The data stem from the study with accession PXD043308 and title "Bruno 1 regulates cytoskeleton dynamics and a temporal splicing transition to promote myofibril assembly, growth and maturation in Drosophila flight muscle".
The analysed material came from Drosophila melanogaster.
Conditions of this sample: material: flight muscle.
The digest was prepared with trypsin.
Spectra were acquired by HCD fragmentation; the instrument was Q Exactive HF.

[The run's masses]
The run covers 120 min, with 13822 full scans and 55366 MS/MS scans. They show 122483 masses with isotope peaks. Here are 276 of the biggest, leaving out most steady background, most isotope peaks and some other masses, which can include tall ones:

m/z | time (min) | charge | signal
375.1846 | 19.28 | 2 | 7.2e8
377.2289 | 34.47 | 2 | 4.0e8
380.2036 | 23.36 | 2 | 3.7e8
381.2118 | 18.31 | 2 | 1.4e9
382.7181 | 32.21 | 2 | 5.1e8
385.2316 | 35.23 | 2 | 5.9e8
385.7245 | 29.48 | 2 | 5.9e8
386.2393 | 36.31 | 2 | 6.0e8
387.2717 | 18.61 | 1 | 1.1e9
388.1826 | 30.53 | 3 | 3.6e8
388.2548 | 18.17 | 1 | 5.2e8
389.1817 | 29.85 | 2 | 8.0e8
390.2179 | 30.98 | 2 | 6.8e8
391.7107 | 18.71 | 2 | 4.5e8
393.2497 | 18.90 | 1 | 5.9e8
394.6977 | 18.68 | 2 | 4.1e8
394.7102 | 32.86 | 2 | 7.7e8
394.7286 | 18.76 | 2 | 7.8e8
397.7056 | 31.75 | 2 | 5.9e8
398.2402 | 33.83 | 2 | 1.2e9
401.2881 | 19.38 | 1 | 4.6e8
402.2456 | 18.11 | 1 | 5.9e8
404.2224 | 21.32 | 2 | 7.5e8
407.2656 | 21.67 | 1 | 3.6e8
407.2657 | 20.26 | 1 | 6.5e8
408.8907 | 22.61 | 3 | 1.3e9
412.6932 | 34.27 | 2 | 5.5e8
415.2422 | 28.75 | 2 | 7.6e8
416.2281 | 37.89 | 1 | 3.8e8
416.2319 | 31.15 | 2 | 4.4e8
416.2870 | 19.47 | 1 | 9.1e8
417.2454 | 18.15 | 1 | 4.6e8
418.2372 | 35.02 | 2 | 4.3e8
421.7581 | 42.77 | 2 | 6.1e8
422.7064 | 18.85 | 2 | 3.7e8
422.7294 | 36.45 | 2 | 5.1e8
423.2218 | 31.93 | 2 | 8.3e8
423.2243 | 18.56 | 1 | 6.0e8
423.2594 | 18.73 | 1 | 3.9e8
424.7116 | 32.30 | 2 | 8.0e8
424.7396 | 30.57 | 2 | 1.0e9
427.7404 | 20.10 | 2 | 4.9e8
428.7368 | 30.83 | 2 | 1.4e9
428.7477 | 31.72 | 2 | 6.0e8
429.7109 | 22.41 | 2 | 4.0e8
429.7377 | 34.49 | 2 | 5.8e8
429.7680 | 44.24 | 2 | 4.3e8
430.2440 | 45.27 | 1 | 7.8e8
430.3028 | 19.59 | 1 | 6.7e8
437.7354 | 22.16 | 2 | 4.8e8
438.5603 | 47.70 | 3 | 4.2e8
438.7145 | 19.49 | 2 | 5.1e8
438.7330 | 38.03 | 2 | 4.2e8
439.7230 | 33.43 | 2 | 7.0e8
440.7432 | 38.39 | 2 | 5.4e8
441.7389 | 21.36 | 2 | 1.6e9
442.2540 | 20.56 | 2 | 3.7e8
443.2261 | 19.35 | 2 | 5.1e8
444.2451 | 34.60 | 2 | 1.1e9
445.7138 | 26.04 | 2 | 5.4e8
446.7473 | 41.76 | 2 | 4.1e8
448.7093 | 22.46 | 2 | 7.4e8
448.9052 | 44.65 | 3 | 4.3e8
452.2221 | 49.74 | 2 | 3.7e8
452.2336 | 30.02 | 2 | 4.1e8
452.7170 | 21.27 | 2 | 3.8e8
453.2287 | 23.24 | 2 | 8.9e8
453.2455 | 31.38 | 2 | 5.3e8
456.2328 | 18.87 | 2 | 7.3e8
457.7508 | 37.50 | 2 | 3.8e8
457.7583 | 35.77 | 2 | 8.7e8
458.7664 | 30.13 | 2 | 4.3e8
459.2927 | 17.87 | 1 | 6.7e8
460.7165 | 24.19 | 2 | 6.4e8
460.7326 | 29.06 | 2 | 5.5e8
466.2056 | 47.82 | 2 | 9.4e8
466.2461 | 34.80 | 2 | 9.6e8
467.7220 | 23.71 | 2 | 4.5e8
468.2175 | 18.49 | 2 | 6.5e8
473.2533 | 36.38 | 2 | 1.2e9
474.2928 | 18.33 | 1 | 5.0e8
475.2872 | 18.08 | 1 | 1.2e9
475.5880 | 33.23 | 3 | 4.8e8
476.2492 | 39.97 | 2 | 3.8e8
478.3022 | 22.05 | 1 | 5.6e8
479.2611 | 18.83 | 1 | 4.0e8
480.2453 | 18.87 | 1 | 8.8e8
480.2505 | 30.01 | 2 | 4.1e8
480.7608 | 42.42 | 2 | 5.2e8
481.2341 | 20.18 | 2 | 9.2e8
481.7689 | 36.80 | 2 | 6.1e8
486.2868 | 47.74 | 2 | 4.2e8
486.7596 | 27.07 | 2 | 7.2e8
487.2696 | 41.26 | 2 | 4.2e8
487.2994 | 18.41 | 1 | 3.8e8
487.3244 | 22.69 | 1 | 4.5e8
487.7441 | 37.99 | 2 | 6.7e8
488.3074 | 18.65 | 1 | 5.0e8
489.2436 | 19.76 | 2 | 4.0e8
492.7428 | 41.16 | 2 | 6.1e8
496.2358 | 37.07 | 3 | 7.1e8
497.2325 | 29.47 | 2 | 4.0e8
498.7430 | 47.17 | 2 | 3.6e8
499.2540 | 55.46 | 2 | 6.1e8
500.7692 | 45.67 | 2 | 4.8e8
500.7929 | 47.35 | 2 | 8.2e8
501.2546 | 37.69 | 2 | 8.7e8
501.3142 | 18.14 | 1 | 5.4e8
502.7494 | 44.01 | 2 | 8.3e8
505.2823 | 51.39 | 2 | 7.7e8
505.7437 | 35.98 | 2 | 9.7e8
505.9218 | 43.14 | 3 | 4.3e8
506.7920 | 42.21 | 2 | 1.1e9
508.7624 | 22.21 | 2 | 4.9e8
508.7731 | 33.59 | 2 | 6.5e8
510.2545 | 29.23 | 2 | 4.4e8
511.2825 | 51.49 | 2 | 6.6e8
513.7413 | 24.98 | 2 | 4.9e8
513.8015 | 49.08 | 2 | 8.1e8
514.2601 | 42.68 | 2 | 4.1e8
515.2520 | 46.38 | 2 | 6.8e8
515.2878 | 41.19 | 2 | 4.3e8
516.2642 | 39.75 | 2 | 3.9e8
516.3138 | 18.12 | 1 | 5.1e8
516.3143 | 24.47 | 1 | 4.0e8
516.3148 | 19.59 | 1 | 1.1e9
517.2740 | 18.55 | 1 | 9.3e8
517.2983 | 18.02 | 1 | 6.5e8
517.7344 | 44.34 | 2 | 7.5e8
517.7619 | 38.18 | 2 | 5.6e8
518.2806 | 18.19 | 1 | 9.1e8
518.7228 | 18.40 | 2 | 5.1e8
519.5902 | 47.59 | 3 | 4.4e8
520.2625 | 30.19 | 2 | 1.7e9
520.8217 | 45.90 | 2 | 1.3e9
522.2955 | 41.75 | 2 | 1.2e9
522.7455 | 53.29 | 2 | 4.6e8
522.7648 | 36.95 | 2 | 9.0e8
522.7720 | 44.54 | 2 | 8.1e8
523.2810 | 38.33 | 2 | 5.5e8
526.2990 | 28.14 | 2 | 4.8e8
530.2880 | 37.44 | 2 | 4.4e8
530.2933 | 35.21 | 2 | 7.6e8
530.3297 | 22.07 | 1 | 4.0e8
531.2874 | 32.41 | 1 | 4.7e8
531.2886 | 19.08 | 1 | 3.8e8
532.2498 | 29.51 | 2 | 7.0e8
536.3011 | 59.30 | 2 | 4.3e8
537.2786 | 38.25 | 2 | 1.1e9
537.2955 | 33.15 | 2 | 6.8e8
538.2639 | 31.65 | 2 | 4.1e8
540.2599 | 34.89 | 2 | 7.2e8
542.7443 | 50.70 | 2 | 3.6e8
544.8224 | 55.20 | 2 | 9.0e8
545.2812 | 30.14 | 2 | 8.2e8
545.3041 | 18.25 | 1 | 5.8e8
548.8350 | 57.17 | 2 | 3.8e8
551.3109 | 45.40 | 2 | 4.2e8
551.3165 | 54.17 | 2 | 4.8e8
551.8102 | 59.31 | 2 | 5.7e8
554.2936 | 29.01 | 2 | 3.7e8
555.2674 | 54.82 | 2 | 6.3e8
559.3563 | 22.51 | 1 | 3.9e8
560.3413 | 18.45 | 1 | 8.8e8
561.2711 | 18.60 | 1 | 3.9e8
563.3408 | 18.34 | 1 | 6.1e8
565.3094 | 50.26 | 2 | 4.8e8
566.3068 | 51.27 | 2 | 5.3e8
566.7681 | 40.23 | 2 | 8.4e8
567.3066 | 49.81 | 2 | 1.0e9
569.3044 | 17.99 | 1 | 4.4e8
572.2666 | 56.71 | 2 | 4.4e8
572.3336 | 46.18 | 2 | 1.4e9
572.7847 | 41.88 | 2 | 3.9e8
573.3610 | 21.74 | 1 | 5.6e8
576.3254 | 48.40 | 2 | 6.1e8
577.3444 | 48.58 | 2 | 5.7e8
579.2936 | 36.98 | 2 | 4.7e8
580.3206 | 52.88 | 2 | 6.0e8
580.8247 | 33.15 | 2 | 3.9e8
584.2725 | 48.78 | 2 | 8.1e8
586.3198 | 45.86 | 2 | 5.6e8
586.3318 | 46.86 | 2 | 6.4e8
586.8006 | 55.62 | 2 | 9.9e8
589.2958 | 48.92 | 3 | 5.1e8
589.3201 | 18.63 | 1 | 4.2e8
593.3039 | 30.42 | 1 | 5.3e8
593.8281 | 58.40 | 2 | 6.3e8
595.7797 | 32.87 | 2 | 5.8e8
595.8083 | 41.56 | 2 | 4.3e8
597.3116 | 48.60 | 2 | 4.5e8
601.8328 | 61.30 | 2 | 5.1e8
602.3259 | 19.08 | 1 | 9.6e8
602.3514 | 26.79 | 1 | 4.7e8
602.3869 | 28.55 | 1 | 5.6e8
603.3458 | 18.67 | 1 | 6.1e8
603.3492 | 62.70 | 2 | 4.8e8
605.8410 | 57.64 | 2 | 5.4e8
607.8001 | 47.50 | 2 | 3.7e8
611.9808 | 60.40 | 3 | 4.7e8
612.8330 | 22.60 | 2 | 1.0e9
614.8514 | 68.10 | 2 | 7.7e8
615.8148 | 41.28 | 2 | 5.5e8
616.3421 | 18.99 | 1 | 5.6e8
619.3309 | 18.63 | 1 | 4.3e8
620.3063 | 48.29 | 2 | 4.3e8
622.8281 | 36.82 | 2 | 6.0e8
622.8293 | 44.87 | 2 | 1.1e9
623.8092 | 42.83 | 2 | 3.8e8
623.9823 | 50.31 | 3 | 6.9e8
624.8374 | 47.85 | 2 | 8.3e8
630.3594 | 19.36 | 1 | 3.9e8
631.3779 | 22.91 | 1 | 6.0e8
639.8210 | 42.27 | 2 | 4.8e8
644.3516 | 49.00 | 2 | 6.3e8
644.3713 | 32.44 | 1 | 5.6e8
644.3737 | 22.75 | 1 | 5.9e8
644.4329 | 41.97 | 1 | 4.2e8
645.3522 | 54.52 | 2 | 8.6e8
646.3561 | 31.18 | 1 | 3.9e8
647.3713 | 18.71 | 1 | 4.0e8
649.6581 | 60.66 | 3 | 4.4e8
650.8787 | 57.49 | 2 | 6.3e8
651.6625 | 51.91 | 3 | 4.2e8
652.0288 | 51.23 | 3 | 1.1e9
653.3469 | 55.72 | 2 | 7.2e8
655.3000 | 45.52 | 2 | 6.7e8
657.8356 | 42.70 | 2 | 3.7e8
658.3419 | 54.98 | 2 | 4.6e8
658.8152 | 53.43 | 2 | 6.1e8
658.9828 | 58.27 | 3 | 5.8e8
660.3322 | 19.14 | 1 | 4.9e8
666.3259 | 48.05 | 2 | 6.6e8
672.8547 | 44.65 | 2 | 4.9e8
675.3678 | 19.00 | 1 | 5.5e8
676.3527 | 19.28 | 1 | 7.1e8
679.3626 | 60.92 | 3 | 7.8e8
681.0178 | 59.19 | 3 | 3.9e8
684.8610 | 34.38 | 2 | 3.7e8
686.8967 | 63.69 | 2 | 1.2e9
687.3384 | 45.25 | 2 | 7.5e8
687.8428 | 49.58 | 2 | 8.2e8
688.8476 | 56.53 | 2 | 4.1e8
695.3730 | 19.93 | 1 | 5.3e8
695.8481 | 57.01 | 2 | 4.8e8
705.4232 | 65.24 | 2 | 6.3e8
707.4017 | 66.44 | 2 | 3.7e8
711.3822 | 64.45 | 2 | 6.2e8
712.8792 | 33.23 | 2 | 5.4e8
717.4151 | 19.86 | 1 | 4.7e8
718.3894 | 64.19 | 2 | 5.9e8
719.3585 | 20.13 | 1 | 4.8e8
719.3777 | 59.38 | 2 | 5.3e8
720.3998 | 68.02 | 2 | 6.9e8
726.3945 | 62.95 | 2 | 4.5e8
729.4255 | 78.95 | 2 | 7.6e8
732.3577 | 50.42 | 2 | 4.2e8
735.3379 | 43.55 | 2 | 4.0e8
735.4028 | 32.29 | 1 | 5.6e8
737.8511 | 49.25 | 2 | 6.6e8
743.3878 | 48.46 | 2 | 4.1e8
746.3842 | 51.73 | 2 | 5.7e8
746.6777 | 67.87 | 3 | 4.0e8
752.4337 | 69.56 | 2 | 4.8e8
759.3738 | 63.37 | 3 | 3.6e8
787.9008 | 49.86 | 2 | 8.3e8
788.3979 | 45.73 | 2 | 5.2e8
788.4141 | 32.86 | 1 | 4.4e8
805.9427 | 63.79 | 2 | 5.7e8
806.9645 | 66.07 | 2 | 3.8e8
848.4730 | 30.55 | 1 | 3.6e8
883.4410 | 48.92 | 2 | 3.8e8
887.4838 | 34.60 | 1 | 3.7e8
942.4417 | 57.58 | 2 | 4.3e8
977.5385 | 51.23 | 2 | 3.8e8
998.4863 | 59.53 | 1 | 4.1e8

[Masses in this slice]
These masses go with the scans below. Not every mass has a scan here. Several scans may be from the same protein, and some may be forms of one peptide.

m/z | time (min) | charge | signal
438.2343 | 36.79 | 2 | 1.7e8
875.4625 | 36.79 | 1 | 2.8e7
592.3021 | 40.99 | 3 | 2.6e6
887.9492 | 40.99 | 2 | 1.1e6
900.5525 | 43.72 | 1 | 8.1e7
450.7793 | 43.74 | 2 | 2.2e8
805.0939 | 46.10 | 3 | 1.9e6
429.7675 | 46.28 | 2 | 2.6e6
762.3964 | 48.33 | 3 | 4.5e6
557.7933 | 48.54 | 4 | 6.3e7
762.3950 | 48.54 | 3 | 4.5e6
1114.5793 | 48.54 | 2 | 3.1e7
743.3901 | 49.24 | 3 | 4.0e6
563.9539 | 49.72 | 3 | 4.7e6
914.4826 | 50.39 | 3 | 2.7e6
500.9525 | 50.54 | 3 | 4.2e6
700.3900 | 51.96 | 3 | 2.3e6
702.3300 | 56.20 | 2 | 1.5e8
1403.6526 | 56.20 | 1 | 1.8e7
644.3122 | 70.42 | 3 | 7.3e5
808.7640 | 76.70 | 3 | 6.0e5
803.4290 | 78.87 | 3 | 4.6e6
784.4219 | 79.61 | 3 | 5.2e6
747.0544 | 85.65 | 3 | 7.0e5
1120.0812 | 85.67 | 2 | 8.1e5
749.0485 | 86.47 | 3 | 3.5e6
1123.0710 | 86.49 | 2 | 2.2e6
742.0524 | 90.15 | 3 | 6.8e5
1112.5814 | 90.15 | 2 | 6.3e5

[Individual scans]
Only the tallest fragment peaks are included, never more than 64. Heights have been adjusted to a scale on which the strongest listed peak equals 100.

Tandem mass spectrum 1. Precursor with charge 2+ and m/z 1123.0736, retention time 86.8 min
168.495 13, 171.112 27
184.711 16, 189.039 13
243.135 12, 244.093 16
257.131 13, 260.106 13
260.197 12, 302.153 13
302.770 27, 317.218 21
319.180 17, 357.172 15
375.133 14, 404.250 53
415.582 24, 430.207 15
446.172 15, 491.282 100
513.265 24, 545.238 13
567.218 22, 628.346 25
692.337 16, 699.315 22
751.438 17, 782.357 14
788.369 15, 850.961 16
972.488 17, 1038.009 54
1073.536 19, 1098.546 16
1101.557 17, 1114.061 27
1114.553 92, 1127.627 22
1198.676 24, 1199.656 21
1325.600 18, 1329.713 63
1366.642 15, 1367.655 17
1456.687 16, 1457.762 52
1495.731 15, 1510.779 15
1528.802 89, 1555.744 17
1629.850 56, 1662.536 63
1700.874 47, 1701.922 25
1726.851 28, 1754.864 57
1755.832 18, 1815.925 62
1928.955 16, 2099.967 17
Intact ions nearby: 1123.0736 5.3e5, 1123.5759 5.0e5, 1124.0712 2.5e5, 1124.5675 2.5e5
Ion assignments: none made
Candidate peptides: unknown

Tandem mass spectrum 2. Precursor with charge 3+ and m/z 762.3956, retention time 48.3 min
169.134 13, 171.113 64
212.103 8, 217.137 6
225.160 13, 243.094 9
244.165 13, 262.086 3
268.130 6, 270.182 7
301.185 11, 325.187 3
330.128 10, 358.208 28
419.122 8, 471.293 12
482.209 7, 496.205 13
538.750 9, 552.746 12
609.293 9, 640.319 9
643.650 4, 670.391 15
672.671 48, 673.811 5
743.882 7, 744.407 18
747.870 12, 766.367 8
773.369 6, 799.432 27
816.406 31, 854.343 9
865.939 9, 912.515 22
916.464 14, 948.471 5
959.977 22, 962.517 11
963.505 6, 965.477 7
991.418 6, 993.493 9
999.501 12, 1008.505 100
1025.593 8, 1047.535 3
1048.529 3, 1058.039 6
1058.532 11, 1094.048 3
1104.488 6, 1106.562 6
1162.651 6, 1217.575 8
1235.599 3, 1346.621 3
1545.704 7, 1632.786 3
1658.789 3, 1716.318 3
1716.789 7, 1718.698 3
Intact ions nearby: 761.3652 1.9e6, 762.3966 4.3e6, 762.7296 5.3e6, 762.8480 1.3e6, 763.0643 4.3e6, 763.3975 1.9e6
Ion assignments:
244.165 y2 +PK
301.185 y3 +G
358.208 y4 +G
471.293 y5 +I
670.391 y7 +AQ
799.432 y8 +E
912.515 y9 +I
1025.593 y10 +L
747.870 y13++ +C[+57.0215]DH[+57.0215]
816.406 y14++ +H
865.939 y15++ +V
916.464 y16++ +T
959.977 y17++ +S
1008.505 y18++ +P
672.671 y18+++
1058.039 y19++ +V
171.113 b2 +VA
270.182 b3 +V
743.882 b13++
999.501 y18-H2O++
212.103 int. GGP
325.187 int. IGGP
1058.532 y19++ isotope
Candidate peptides:
#1 VAVPSTVHC[+57.0215]DH[+57.0215]LIEAQIGGPK (60%)
#2 VAVPSTVHC[+57.0215]D[+57.0215]HLIEAQIGGPK (30%)

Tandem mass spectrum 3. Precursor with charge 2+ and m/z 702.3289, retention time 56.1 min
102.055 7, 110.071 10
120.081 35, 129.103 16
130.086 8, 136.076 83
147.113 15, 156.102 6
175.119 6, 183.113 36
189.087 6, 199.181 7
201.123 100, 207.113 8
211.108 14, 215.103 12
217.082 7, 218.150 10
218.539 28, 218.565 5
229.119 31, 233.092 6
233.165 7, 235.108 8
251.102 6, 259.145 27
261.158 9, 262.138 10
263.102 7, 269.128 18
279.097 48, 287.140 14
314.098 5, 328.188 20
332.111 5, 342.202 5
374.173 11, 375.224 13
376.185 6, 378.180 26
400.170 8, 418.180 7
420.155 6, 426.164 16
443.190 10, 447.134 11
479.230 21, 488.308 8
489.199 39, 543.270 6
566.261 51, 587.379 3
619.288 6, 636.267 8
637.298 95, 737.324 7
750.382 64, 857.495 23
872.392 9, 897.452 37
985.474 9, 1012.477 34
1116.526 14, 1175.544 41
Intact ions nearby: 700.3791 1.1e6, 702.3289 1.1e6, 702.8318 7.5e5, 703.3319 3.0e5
Ion assignments:
147.113 y1 +K
218.150 y2 +A
378.180 y3 +C[+57.0215]
479.230 y4 +T
566.261 y5 +S
637.298 y6 +A
750.382 y7 +L
897.452 y8 +F
1012.477 y9 +D
1175.544 y10 +Y
229.119 b2 +EV
129.103 y1-H2O
130.086 y1-NH3
619.288 y6-H2O
211.108 b2-H2O
374.173 b3-H2O
489.199 b4-H2O
636.267 b5-H2O
102.055 a1
201.123 a2
189.087 int. ST
233.165 int. FL-CO
235.108 int. DF-CO
251.102 int. YD-CO
261.158 int. FL
263.102 int. DF
279.097 int. YD
376.185 int. DFL
420.155 int. ASTC[+57.0215]
426.164 int. YDF
120.081 imm(F)
136.076 imm(Y)
Candidate peptides:
#1 EVYDFLASTC[+57.0215]AK (99%)

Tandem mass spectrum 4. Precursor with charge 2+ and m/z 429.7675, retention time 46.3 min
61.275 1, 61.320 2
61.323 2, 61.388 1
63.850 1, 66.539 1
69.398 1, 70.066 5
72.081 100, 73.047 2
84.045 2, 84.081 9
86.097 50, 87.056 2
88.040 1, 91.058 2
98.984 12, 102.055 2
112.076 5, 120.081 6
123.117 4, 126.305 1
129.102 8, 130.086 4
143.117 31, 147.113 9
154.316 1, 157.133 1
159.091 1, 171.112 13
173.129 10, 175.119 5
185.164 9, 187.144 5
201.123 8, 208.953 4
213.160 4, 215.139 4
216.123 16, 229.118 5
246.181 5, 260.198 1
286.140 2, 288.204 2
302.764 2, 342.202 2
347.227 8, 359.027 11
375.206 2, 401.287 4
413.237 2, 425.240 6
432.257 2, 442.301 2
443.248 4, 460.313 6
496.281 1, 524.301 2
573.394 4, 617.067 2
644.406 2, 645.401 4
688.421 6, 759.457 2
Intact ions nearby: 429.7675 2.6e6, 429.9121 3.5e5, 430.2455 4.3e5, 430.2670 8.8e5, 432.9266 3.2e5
Ion assignments:
147.113 y1 +K
246.181 y2 +V
347.227 y3 +T
460.313 y4 +L
573.394 y5 +I
688.421 y6 +D
759.457 y7 +A
171.112 b2 +VA
286.140 b3 +D
129.102 y1-H2O
130.086 y1-NH3
442.301 y4-H2O
143.117 a2
173.129 int. TV-CO
187.144 int. LT-CO
201.123 int. TV
215.139 int. LT
229.118 int. DI
342.202 int. DIL
413.237 int. ADIL
443.248 int. DILT
72.081 imm(V)
84.081 imm(K-NH3)
86.097 imm(L/I)
88.040 imm(D)
Candidate peptides:
#1 VADILTVK (99%)

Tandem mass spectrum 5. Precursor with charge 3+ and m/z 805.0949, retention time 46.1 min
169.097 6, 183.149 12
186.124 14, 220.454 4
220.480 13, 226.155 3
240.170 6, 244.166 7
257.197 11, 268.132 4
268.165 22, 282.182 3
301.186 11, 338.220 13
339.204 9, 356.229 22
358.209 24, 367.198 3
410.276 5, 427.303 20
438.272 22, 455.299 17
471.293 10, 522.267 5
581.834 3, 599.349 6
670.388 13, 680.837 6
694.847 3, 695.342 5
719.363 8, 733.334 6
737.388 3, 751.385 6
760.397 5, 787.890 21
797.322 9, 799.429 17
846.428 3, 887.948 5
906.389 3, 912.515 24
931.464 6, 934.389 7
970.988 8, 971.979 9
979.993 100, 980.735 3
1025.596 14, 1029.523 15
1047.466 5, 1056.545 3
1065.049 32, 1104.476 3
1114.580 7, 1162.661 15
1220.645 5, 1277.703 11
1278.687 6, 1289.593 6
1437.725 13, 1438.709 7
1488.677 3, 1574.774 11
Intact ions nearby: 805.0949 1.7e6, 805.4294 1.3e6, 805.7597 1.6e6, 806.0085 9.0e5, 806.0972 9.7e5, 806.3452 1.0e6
Ion assignments:
244.166 y2 +PK
301.186 y3 +G
358.209 y4 +G
471.293 y5 +I
599.349 y6 +Q
670.388 y7 +A
799.429 y8 +E
912.515 y9 +I
1025.596 y10 +L
1162.661 y11 +H
581.834 y11++
1437.725 y13 +C[+57.0215]D
719.363 y13++
1574.774 y14 +H
787.890 y14++
887.948 y16++ +TV
931.464 y17++ +S
979.993 y18++ +P
1029.523 y19++ +V
1065.049 y20++ +A
1114.580 y21++ +V
356.229 b3 +K[+57.0215]VA
455.299 b4 +V
694.847 b12++
751.385 b13++ +L
226.155 y2-H2O
970.988 y18-H2O++
1056.545 y20-NH3++
268.165 b2-NH3
338.220 b3-H2O
339.204 b3-NH3
438.272 b4-NH3
257.197 a2
427.303 a4
522.267 int. PSTVH
Candidate peptides:
#1 K[+57.0215]VAVPSTVHC[+57.0215]DHLIEAQIGGPK (70%)
#2 [+57.0215]-KVAVPSTVHC[+57.0215]DHLIEAQIGGPK (20%)

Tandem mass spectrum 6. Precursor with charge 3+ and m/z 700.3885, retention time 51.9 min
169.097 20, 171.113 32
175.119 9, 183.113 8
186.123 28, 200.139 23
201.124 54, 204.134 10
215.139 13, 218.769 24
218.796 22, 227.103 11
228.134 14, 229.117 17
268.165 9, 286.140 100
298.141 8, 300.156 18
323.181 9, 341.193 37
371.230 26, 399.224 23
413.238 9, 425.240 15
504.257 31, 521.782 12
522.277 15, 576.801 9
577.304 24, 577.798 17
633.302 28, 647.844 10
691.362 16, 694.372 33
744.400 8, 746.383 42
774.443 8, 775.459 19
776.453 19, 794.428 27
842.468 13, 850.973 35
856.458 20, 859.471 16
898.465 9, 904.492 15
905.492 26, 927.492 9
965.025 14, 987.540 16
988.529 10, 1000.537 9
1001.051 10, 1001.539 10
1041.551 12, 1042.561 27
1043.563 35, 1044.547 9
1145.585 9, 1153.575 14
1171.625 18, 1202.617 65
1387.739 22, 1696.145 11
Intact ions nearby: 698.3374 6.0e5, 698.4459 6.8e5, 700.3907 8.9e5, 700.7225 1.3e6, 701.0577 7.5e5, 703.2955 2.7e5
Ion assignments: none made
Candidate peptides: unidentified

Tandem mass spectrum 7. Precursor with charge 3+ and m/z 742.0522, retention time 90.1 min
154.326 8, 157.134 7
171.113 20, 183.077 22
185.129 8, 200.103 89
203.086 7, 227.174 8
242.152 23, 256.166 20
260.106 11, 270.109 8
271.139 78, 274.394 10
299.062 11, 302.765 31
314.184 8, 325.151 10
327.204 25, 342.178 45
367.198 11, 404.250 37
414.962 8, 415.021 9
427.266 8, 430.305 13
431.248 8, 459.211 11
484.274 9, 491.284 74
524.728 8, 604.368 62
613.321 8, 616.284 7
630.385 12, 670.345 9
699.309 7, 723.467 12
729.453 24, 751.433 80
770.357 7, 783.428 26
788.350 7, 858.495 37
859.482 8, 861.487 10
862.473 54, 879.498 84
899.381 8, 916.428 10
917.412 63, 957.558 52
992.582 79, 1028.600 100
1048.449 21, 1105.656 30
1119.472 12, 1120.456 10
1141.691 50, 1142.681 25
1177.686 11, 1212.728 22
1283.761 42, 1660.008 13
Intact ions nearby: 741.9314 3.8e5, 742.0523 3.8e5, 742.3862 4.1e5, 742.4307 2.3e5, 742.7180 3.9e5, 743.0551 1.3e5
Ion assignments:
404.250 y4
491.284 y5 +S
604.368 y6 +I
751.433 y7 +F
879.498 y8 +Q
992.582 y9 +L
1105.656 y10 +L
171.113 b2 +VA
616.284 b6
788.350 b8 +TA
917.412 b9 +Q[+0.9840]
1048.449 b10 +M
1119.472 b11 +A
861.487 y8-H2O
862.473 y8-NH3
431.248 y8-H2O++
699.309 b7-H2O
770.357 b8-H2O
899.381 b9-H2O
157.134 int. AL-CO
185.129 int. AL
203.086 int. AM
227.174 int. LL
242.152 int. LQ
260.106 int. MQ
Candidate peptides:
#1 VAMQDATAQ[+0.9840]MALLQFISSGLK (90%)

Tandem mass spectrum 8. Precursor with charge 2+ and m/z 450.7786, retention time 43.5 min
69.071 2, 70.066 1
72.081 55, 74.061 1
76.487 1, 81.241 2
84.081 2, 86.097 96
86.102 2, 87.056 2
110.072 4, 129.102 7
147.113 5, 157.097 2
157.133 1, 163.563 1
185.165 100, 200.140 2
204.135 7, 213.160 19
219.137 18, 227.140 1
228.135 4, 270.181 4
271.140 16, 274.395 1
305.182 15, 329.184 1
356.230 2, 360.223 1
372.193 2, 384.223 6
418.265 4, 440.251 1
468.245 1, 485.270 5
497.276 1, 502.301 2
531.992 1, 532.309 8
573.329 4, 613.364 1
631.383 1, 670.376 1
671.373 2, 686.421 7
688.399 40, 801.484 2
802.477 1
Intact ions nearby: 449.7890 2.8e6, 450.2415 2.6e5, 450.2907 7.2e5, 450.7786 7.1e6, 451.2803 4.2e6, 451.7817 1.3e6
Ion assignments:
147.113 y1 +K
204.135 y2 +G
305.182 y3 +T
418.265 y4 +L
532.309 y5 +N
631.383 y6 +V
688.399 y7 +G
801.484 y8 +I
213.160 b2 +VI
270.181 b3 +G
129.102 y1-H2O
613.364 y6-H2O
671.373 y7-NH3
185.165 a2
157.097 int. GV
200.140 int. NL-CO
228.135 int. NL
271.140 int. GVN
329.184 int. NLT
384.223 int. IGVN
72.081 imm(V)
74.061 imm(T)
84.081 imm(K-NH3)
86.097 imm(L/I)
87.056 imm(N)
Candidate peptides:
#1 VIGVNLTGK (99%)

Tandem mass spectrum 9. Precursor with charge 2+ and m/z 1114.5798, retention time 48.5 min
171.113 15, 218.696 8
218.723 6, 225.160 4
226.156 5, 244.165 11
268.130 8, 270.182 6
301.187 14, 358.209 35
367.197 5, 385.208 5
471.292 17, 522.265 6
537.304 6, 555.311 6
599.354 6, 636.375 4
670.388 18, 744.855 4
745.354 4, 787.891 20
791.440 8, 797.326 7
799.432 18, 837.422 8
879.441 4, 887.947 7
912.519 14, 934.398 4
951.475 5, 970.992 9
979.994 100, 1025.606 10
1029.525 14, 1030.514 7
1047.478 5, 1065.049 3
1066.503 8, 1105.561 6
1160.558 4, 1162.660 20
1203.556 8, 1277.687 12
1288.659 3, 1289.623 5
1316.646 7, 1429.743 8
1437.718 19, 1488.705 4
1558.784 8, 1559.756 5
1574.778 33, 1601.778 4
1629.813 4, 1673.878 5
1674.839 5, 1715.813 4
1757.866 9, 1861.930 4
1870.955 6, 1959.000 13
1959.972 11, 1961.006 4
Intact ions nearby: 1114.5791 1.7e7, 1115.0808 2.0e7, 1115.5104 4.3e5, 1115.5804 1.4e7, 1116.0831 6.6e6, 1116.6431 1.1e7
Ion assignments:
244.165 y2 +PK
301.187 y3 +G
358.209 y4 +G
471.292 y5 +I
599.354 y6 +Q
670.388 y7 +A
799.432 y8 +E
912.519 y9 +I
1025.606 y10 +L
1162.660 y11 +H
1277.687 y12 +D
1437.718 y13 +C[+57.0215]
1574.778 y14 +H
787.891 y14++
837.422 y15++ +V
887.947 y16++ +T
1861.930 y17 +S
1959.000 y18 +P
979.994 y18++
1029.525 y19++ +V
1065.049 y20++ +A
171.113 b2 +VA
270.182 b3 +V
555.311 b6 +PST
791.440 b8 +VH
951.475 b9 +C[+57.0215]
1066.503 b10 +D
1203.556 b11 +H
1316.646 b12 +L
1429.743 b13 +I
1558.784 b14 +E
1629.813 b15 +A
1757.866 b16 +Q
879.441 b16++
1870.955 b17 +I
226.156 y2-H2O
970.992 y18-H2O++
537.304 b6-H2O
636.375 b7-H2O
1105.561 parent-H2O++
385.208 int. VPST
522.265 int. PSTVH
Candidate peptides:
#1 VAVPSTVHC[+57.0215]DHLIEAQIGGPK (99%)

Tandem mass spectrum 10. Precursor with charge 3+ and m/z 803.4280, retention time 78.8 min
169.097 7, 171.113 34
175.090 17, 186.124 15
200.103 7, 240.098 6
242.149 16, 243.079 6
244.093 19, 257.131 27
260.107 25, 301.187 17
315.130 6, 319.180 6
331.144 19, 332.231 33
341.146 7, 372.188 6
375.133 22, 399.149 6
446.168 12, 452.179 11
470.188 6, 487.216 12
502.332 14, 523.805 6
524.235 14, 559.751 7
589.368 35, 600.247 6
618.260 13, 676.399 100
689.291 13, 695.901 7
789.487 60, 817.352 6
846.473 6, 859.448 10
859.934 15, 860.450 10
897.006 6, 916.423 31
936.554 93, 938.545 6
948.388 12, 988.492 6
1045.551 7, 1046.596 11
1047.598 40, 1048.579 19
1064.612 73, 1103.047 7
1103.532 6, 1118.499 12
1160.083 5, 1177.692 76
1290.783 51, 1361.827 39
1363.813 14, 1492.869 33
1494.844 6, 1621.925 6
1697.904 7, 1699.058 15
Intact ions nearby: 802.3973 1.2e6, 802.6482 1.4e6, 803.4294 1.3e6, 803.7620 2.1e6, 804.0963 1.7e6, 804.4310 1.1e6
Ion assignments:
332.231 y2 +K[+57.0215]K
502.332 y4 +GL
589.368 y5 +S
676.399 y6 +S
789.487 y7 +I
936.554 y8 +F
1064.612 y9 +Q
1177.692 y10 +L
1290.783 y11 +L
1361.827 y12 +A
1492.869 y13 +M
846.473 y15++ +AQ
897.006 y16++ +T
171.113 b2 +VA
916.423 b9
1118.499 b11 +MA
1046.596 y9-H2O
1047.598 y9-NH3
523.805 y9-H2O++
1045.551 y19-NH3++
200.103 int. AQ
242.149 int. LQ
244.093 int. QD
260.107 int. MQ
315.130 int. QDA
331.144 int. AMQ
372.188 int. ATAQ
375.133 int. MQD
Candidate peptides:
#1 VAMQDATAQMALLQFISSGLK[+57.0215]K (50%)
#2 VAMQDATAQMALLQFISSGLKK[+57.0215] (25%)

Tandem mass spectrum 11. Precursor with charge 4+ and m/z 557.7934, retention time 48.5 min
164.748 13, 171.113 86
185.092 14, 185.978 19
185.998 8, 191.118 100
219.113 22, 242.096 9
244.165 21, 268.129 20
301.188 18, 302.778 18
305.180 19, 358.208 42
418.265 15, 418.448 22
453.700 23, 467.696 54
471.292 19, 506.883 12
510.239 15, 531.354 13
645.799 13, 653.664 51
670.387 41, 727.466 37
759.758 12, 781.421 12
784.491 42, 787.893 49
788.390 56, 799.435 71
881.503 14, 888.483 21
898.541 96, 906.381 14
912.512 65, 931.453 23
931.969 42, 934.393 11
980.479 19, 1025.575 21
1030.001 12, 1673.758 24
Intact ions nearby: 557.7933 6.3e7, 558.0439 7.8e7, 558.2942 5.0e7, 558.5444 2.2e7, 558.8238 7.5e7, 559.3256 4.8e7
Same neutral mass as scan 9, at another charge and at about the same time. The peaks in common include that scan's y2, y3, y4, y5, y7, y8, y9 and y14++.
Ion assignments:
244.165 y2 +PK
301.188 y3 +G
358.208 y4 +G
471.292 y5 +I
670.387 y7 +AQ
799.435 y8 +E
912.512 y9 +I
787.893 y14++
931.453 y17++ +STV
653.664 y18+++ +P
171.113 b2 +VA
781.421 y8-H2O
788.390 y14++ isotope
Candidate peptides:
#1 VAVPSTVHC[+57.0215]DHLIEAQIGGPK (99%)

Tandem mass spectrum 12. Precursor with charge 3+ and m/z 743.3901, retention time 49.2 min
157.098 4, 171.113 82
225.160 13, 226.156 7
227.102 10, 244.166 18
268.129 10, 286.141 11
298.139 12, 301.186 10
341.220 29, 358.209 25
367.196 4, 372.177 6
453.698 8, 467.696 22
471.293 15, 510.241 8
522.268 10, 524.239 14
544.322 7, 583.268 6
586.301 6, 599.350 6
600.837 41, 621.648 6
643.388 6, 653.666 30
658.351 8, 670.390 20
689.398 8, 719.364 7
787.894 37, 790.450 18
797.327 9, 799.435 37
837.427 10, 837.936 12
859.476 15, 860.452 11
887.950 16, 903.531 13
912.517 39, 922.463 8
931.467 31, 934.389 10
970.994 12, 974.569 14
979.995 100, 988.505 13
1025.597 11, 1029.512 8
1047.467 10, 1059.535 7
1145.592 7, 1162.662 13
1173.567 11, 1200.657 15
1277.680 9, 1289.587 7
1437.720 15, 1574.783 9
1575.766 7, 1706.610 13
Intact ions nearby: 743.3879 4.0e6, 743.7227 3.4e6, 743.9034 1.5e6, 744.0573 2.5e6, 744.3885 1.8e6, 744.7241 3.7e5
The same neutral mass as scan 9, at another charge. The peaks in common include scan 9's y11, y12, y13, y14, y14++, y15++, y16++ and y18++.
Ion assignments:
244.166 y2 +PK
301.186 y3 +G
358.209 y4 +G
471.293 y5 +I
599.350 y6 +Q
670.390 y7 +A
799.435 y8 +E
912.517 y9 +I
1025.597 y10 +L
1162.662 y11 +H
1277.680 y12 +D
1437.720 y13 +C[+57.0215]
719.364 y13++
1574.783 y14 +H
787.894 y14++
837.427 y15++ +V
887.950 y16++ +T
931.467 y17++ +S
979.995 y18++ +P
653.666 y18+++
171.113 b2 +VA
226.156 y2-H2O
922.463 y17-H2O++
970.994 y18-H2O++
522.268 int. PSTVH
837.936 y15++ isotope
Candidate peptides:
#1 VAVPSTVHC[+57.0215]DHLIEAQIGGPK (99%)
Apparently also in the isolation window: GLDPEALTGKYPPK, charge 2, m/z 743.40; its peaks: b3 286.141, y3 341.220, y6 689.398, y7 790.450, y8 903.531, y9 974.569, b11 1145.592

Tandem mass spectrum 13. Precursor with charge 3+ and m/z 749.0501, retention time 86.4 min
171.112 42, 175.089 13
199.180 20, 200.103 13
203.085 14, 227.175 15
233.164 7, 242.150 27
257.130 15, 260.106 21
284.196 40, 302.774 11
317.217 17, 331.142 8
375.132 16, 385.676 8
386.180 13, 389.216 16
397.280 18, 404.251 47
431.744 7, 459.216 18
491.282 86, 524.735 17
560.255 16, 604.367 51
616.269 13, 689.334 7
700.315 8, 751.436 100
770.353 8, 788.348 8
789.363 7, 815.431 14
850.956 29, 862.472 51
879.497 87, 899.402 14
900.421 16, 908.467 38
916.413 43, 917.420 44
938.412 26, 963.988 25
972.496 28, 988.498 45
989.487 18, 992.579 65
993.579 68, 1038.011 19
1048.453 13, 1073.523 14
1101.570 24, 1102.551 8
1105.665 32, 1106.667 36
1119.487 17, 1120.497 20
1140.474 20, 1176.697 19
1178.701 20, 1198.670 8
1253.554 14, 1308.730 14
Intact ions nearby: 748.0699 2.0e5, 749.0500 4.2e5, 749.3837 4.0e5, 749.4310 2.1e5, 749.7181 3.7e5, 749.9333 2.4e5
Ion assignments: none made
Candidate peptides: unidentified

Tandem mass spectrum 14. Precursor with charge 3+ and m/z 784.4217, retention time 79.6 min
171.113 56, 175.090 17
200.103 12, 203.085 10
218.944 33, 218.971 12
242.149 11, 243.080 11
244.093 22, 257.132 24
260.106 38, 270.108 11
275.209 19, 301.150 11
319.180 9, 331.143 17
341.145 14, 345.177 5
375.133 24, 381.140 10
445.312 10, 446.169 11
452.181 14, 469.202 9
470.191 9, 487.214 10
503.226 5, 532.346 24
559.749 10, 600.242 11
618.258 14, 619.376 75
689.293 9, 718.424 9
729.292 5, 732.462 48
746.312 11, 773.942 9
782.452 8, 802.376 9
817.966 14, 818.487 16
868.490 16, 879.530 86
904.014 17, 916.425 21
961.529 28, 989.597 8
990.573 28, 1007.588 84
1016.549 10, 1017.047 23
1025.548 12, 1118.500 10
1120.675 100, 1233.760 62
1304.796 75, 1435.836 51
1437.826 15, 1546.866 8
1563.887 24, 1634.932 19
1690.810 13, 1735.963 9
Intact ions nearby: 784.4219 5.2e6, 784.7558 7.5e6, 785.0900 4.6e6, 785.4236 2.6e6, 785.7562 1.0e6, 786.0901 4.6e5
Ion assignments:
275.209 y2 +KK
445.312 y4 +GL
532.346 y5 +S
619.376 y6 +S
732.462 y7 +I
879.530 y8 +F
1007.588 y9 +Q
1120.675 y10 +L
1233.760 y11 +L
1304.796 y12 +A
1435.836 y13 +M
718.424 y13++
1563.887 y14 +Q
782.452 y14++
1634.932 y15 +A
817.966 y15++
1735.963 y16 +T
868.490 y16++
904.014 y17++ +A
961.529 y18++ +D
1025.548 y19++ +Q
171.113 b2 +VA
916.425 b9
1118.500 b11 +MA
990.573 y9-NH3
1546.866 y14-NH3
773.942 y14-NH3++
1016.549 y19-H2O++
1017.047 y19-NH3++
175.090 int. AM-CO
200.103 int. AQ
203.085 int. AM
242.149 int. LQ
244.093 int. QD
260.106 int. MQ
301.150 int. TAQ
331.143 int. AMQ
345.177 int. ISSG
375.133 int. MQD
446.169 int. AMQD
Candidate peptides:
#1 VAMQDATAQMALLQFISSGLKK (99%)

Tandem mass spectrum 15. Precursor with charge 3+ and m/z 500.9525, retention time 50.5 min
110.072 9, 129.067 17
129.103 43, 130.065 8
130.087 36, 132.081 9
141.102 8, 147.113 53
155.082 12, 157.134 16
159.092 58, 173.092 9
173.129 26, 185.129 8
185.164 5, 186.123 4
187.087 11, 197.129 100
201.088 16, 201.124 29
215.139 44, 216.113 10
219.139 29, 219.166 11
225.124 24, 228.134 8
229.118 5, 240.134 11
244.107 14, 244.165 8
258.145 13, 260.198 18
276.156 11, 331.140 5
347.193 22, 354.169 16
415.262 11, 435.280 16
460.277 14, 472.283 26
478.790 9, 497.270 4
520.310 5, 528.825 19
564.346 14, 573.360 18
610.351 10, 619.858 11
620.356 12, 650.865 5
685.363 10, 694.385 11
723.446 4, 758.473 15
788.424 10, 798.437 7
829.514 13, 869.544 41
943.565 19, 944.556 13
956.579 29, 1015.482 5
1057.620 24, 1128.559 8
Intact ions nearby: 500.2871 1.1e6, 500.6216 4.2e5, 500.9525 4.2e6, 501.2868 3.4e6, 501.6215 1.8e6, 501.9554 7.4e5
Ion assignments:
147.113 y1 +K
260.198 y2 +L
869.544 y7
435.280 y7++
956.579 y8 +S
478.790 y8++
1057.620 y9 +T
650.865 y11++ +GW
694.385 y12++ +S
201.124 b2 +IS
258.145 b3 +G
1128.559 b10
129.103 y1-H2O
130.087 y1-NH3
520.310 y9-H2O++
240.134 b3-H2O
173.129 a2
331.140 int. SGW
497.270 int. PK[+57.0215]DV
610.351 int. PK[+57.0215]DVI
159.092 imm(W)
Candidate peptides:
#1 ISGWTSPK[+57.0215]DVILK (70%)

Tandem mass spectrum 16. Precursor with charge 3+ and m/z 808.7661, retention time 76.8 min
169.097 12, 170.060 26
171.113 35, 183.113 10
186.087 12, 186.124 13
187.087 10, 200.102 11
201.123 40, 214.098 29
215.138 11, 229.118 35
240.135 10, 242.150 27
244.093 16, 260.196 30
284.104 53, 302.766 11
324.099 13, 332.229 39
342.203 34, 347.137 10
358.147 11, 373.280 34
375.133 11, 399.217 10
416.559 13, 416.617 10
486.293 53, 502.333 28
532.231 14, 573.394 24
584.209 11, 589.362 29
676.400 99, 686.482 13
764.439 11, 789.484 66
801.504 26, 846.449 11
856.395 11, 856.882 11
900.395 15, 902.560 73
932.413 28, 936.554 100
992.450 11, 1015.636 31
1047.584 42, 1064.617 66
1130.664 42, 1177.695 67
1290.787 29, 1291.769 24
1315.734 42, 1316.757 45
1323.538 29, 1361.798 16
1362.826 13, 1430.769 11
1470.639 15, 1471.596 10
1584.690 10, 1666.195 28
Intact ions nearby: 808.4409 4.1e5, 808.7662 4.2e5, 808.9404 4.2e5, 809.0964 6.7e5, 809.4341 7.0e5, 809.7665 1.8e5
Ion assignments:
332.229 y2 +K[+57.0215]K
502.333 y4 +GL
589.362 y5 +S
676.400 y6 +S
789.484 y7 +I
936.554 y8 +F
1064.617 y9 +Q
1177.695 y10 +L
1290.787 y11 +L
1361.798 y12 +A
171.113 b2 +VA
932.413 b9
1047.584 y9-NH3
347.137 int. AM[+15.9949]Q
Candidate peptides:
#1 VAM[+15.9949]QDATAQMALLQFISSGLK[+57.0215]K (20%)
#2 VAM[+15.9949]QDATAQMALLQFISSGLKK[+57.0215] (10%)
#3 VAMQDATAQM[+15.9949]ALLQFISSGLK[+57.0215]K (10%)

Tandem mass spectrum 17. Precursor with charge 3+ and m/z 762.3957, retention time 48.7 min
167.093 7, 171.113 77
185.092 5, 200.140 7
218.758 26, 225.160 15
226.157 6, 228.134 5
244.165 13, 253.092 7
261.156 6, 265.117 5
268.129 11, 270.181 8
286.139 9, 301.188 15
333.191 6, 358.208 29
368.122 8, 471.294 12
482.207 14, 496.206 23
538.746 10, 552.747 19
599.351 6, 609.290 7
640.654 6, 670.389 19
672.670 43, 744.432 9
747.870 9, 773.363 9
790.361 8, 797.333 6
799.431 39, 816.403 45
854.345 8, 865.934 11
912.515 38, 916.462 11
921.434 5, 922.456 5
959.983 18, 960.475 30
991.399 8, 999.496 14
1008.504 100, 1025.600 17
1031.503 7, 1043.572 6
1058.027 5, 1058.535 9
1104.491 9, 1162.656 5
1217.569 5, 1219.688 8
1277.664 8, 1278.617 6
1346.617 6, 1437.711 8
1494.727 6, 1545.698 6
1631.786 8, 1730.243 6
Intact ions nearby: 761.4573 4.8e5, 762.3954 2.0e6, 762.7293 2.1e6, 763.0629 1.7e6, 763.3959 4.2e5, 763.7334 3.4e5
Compared with scan 12, this peptide measures about 57.02 Da heavier. The peaks in common include that scan's y3, y4, y5, y6, y7, y8, y9 and y10. Shifted by that mass, divided by the ion's charge: scan 12's y11 to 1219.688, y13 to 1494.727, y13++ to 747.870, y14 to 1631.786, y14++ to 816.403.
Ion assignments:
244.165 y2 +PK
301.188 y3 +G
358.208 y4 +G
471.294 y5 +I
599.351 y6 +Q
670.389 y7 +A
799.431 y8 +E
912.515 y9 +I
1025.600 y10 +L
1219.688 y11 +H[+57.0215]
1494.727 y13 +C[+57.0215]D
747.870 y13++
1631.786 y14 +H
816.403 y14++
865.934 y15++ +V
916.462 y16++ +T
959.983 y17++ +S
1008.504 y18++ +P
672.670 y18+++
1058.027 y19++ +V
171.113 b2 +VA
270.181 b3 +V
226.157 y2-H2O
999.496 y18-H2O++
185.092 int. PS
228.134 int. IGG
268.129 int. PST-H2O
286.139 int. PST
1058.535 y19++ isotope
Candidate peptides:
#1 VAVPSTVHC[+57.0215]DH[+57.0215]LIEAQIGGPK (60%)
#2 VAVPSTVHC[+57.0215]D[+57.0215]HLIEAQIGGPK (10%)

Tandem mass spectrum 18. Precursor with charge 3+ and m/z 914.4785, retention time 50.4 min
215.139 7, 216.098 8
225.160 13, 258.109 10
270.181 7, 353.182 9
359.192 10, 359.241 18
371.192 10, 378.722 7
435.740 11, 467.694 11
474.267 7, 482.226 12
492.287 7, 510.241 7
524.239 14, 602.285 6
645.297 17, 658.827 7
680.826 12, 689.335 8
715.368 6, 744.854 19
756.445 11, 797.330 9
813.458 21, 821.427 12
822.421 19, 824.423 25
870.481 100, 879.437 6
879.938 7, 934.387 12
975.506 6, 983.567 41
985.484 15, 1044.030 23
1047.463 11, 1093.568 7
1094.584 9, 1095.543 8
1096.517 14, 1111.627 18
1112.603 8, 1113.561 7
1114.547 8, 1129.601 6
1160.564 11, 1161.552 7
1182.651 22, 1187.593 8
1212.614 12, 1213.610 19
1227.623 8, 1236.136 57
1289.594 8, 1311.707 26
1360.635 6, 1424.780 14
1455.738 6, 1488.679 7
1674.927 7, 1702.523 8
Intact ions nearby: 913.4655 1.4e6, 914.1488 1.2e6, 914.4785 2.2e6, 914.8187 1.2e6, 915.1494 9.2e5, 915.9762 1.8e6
Ion assignments: none made
Candidate peptides: unassigned

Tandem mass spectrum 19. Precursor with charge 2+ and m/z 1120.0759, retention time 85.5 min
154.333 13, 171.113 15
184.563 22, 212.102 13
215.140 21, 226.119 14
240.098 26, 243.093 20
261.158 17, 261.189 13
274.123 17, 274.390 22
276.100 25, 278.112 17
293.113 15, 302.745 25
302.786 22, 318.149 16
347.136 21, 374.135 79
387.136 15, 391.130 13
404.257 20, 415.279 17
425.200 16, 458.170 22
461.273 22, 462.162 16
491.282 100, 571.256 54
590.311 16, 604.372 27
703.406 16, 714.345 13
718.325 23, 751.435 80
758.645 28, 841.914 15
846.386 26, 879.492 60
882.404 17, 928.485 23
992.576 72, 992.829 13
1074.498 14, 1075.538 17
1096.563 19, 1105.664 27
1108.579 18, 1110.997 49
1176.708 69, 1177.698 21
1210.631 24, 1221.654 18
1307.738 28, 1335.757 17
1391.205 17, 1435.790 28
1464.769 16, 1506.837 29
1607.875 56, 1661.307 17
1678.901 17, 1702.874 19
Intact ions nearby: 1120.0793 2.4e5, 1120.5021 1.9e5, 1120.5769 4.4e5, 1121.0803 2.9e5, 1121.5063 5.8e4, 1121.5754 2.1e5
Compared with scan 7, this peptide measures about 15.00 Da heavier. The peaks in common include scan 7's b2, y4, y5, y6, y7, y8, y9 and y10.
Ion assignments:
404.257 y4
491.282 y5 +S
604.372 y6 +I
751.435 y7 +F
879.492 y8 +Q
992.576 y9 +L
1105.664 y10 +L
1176.708 y11 +A
1307.738 y12 +M
1435.790 y13 +Q
1506.837 y14 +A
1607.875 y15 +T
1678.901 y16 +A
171.113 b2 +VA
318.149 b3 +M[+15.9949]
347.136 int. AM[+15.9949]Q
391.130 int. M[+15.9949]QD
462.162 int. AM[+15.9949]QD
Candidate peptides:
#1 VAM[+15.9949]QDATAQMALLQFISSGLK (99%)

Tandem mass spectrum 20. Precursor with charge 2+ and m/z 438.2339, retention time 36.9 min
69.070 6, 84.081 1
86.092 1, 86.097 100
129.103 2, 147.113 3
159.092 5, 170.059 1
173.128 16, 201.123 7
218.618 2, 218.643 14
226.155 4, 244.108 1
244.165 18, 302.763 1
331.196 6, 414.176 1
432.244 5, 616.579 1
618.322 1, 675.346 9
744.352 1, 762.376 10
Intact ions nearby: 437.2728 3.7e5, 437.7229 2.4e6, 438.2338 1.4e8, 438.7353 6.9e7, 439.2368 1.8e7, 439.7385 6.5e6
Ion assignments:
147.113 y1 +K
244.165 y2 +P
331.196 y3 +S
432.244 y4 +T
618.322 y5 +W
675.346 y6 +G
762.376 y7 +S
201.123 b2 +IS
129.103 y1-H2O
226.155 y2-H2O
173.128 a2
244.108 int. GW
84.081 imm(K-NH3)
86.097 imm(L/I)
159.092 imm(W)
Candidate peptides:
#1 ISGWTSPK (99%)

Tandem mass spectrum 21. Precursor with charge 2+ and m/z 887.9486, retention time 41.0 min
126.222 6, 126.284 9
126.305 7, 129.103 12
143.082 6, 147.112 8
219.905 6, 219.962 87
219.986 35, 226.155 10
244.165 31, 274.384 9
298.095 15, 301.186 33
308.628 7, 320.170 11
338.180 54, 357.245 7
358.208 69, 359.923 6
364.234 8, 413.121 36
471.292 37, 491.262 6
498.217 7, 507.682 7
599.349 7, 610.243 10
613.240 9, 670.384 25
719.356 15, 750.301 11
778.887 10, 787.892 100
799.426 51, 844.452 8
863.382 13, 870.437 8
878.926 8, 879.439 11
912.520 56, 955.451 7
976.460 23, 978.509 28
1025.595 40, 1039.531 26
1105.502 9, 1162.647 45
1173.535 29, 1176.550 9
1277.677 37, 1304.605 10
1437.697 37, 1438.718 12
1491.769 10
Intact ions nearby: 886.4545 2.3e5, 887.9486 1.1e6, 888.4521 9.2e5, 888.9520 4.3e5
Against scan 11, the neutral mass is about 453.26 Da lighter. Shared peaks include scan 11's y2, y3, y4, y5, y7, y8, y9 and y14++.
Ion assignments:
147.112 y1 +K
244.165 y2 +P
301.186 y3 +G
358.208 y4 +G
471.292 y5 +I
599.349 y6 +Q
670.384 y7 +A
799.426 y8 +E
912.520 y9 +I
1025.595 y10 +L
1162.647 y11 +H
1277.677 y12 +D
1437.697 y13 +C[+57.0215]
719.356 y13++
787.892 y14++ +H
338.180 b3 +TVH
498.217 b4 +C[+57.0215]
613.240 b5 +D
750.301 b6 +H
863.382 b7 +L
976.460 b8 +I
1105.502 b9 +E
1176.550 b10 +A
1304.605 b11 +Q
129.103 y1-H2O
226.155 y2-H2O
778.887 y14-H2O++
320.170 b3-H2O
878.926 parent-H2O++
879.439 parent-NH3++
298.095 int. HC[+57.0215]
364.234 int. HLI
413.121 int. HC[+57.0215]D
Candidate peptides:
#1 TVHC[+57.0215]DHLIEAQIGGPK (99%)

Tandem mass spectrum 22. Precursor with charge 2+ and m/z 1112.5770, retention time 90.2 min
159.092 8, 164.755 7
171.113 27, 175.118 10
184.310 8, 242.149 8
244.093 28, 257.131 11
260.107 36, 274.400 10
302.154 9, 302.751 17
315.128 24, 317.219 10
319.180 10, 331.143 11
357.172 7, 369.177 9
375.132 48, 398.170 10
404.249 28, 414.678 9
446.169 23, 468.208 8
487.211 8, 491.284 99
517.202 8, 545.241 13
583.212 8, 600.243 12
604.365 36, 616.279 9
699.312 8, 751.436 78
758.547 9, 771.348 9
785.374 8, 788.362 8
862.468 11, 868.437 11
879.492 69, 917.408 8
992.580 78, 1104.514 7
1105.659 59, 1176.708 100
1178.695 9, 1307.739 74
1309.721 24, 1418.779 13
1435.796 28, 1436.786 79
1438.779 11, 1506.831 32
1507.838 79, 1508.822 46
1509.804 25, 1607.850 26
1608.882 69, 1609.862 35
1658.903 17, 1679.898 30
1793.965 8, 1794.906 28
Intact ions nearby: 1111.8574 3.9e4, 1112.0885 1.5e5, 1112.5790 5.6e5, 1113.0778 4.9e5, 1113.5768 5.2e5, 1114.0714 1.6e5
Same neutral mass as scan 7, at another charge and at about the same time. Shared peaks include scan 7's b9, y4, y5, y6, y7, y8, y9 and y10.
Ion assignments:
317.219 y3 +GLK
404.249 y4 +S
491.284 y5 +S
604.365 y6 +I
751.436 y7 +F
879.492 y8 +Q
992.580 y9 +L
1105.659 y10 +L
1176.708 y11 +A
1307.739 y12 +M
1436.786 y13 +Q[+0.9840]
1507.838 y14 +A
1608.882 y15 +T
1679.898 y16 +A
1794.906 y17 +D
171.113 b2 +VA
302.154 b3 +M
545.241 b5 +QD
616.279 b6 +A
788.362 b8 +TA
917.408 b9 +Q[+0.9840]
862.468 y8-NH3
1418.779 y13-H2O
699.312 b7-H2O
771.348 b8-NH3
242.149 int. LQ
244.093 int. QD
260.107 int. MQ
315.128 int. QDA
331.143 int. AMQ
375.132 int. MQD
446.169 int. AMQD
Candidate peptides:
#1 VAMQDATAQ[+0.9840]MALLQFISSGLK (95%)

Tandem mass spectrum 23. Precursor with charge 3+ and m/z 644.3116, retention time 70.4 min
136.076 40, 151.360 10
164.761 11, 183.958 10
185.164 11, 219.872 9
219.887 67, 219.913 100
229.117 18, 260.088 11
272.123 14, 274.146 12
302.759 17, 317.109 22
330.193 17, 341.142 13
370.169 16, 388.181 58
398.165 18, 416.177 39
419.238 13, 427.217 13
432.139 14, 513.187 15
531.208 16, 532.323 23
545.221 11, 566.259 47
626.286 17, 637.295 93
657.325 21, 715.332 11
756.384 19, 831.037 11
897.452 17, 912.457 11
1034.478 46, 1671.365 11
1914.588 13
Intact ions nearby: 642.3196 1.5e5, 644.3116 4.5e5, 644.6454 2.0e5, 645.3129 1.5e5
Ion assignments:
566.259 y5
637.295 y6 +A
897.452 y8 +FL
229.117 b2 +DL
657.325 b5 +NK[+57.0215]E
756.384 b6 +V
1034.478 b8 +YD
136.076 imm(Y)
Candidate peptides:
#1 DLNK[+57.0215]EVYDFLASTC[+57.0215]AK (35%)
#2 DLNKE[+57.0215]VYDFLASTC[+57.0215]AK (5%)

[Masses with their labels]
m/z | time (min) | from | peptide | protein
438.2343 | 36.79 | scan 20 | ISGWTSPK | mAcon1
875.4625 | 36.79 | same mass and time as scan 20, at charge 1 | ISGWTSPK | mAcon1
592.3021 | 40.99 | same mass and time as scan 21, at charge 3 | TVHC[+57.0215]DHLIEAQIGGPK | mAcon1
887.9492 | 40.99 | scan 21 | TVHC[+57.0215]DHLIEAQIGGPK | mAcon1
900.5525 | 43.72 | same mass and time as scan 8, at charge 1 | VIGVNLTGK | mAcon1
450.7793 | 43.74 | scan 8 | VIGVNLTGK | mAcon1
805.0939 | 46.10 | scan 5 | K[+57.0215]VAVPSTVHC[+57.0215]DHLIEAQIGGPK (site uncertain) | mAcon1
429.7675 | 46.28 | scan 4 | VADILTVK | mAcon1
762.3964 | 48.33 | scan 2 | VAVPSTVHC[+57.0215]DH[+57.0215]LIEAQIGGPK (site uncertain) | mAcon1
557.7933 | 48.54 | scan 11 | VAVPSTVHC[+57.0215]DHLIEAQIGGPK | mAcon1
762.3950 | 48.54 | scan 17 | VAVPSTVHC[+57.0215]DH[+57.0215]LIEAQIGGPK (uncertain) | mAcon1, if the peptide is right
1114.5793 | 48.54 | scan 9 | VAVPSTVHC[+57.0215]DHLIEAQIGGPK | mAcon1
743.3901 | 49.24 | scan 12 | VAVPSTVHC[+57.0215]DHLIEAQIGGPK | mAcon1
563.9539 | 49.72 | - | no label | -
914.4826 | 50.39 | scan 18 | no label | -
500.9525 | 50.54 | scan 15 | ISGWTSPK[+57.0215]DVILK (uncertain) | mAcon1, if the peptide is right
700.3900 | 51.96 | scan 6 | no label | -
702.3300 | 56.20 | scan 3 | EVYDFLASTC[+57.0215]AK | mAcon1
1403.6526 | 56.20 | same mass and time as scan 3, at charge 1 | EVYDFLASTC[+57.0215]AK | mAcon1
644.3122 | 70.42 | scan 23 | DLNK[+57.0215]EVYDFLASTC[+57.0215]AK (only a guess) | mAcon1, if the peptide is right
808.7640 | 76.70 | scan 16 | VAM[+15.9949]QDATAQMALLQFISSGLK[+57.0215]K (only a guess) | mAcon1, if the peptide is right
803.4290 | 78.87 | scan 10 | VAMQDATAQMALLQFISSGLK[+57.0215]K (uncertain) | mAcon1, if the peptide is right
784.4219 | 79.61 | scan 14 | VAMQDATAQMALLQFISSGLKK | mAcon1
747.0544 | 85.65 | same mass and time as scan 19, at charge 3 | VAM[+15.9949]QDATAQMALLQFISSGLK | mAcon1
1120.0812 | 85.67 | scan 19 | VAM[+15.9949]QDATAQMALLQFISSGLK | mAcon1
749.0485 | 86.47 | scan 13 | no label | -
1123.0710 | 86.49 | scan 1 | no label | -
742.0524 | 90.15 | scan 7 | VAMQDATAQ[+0.9840]MALLQFISSGLK | mAcon1
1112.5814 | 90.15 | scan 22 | VAMQDATAQ[+0.9840]MALLQFISSGLK | mAcon1

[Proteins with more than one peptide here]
- Scans 2, 3, 4, 5, 7, 8, 9, 11, 12, 14, 19, 20, 21 and 22: 9 peptides of Aconitate hydratase, mitochondrial (mAcon1, Q9VIE8). These scans cover residues 103-145, 156-167, 236-252 and 258-265 of its 787 residues. Scans 10, 15, 16, 17 and 23 may belong here too.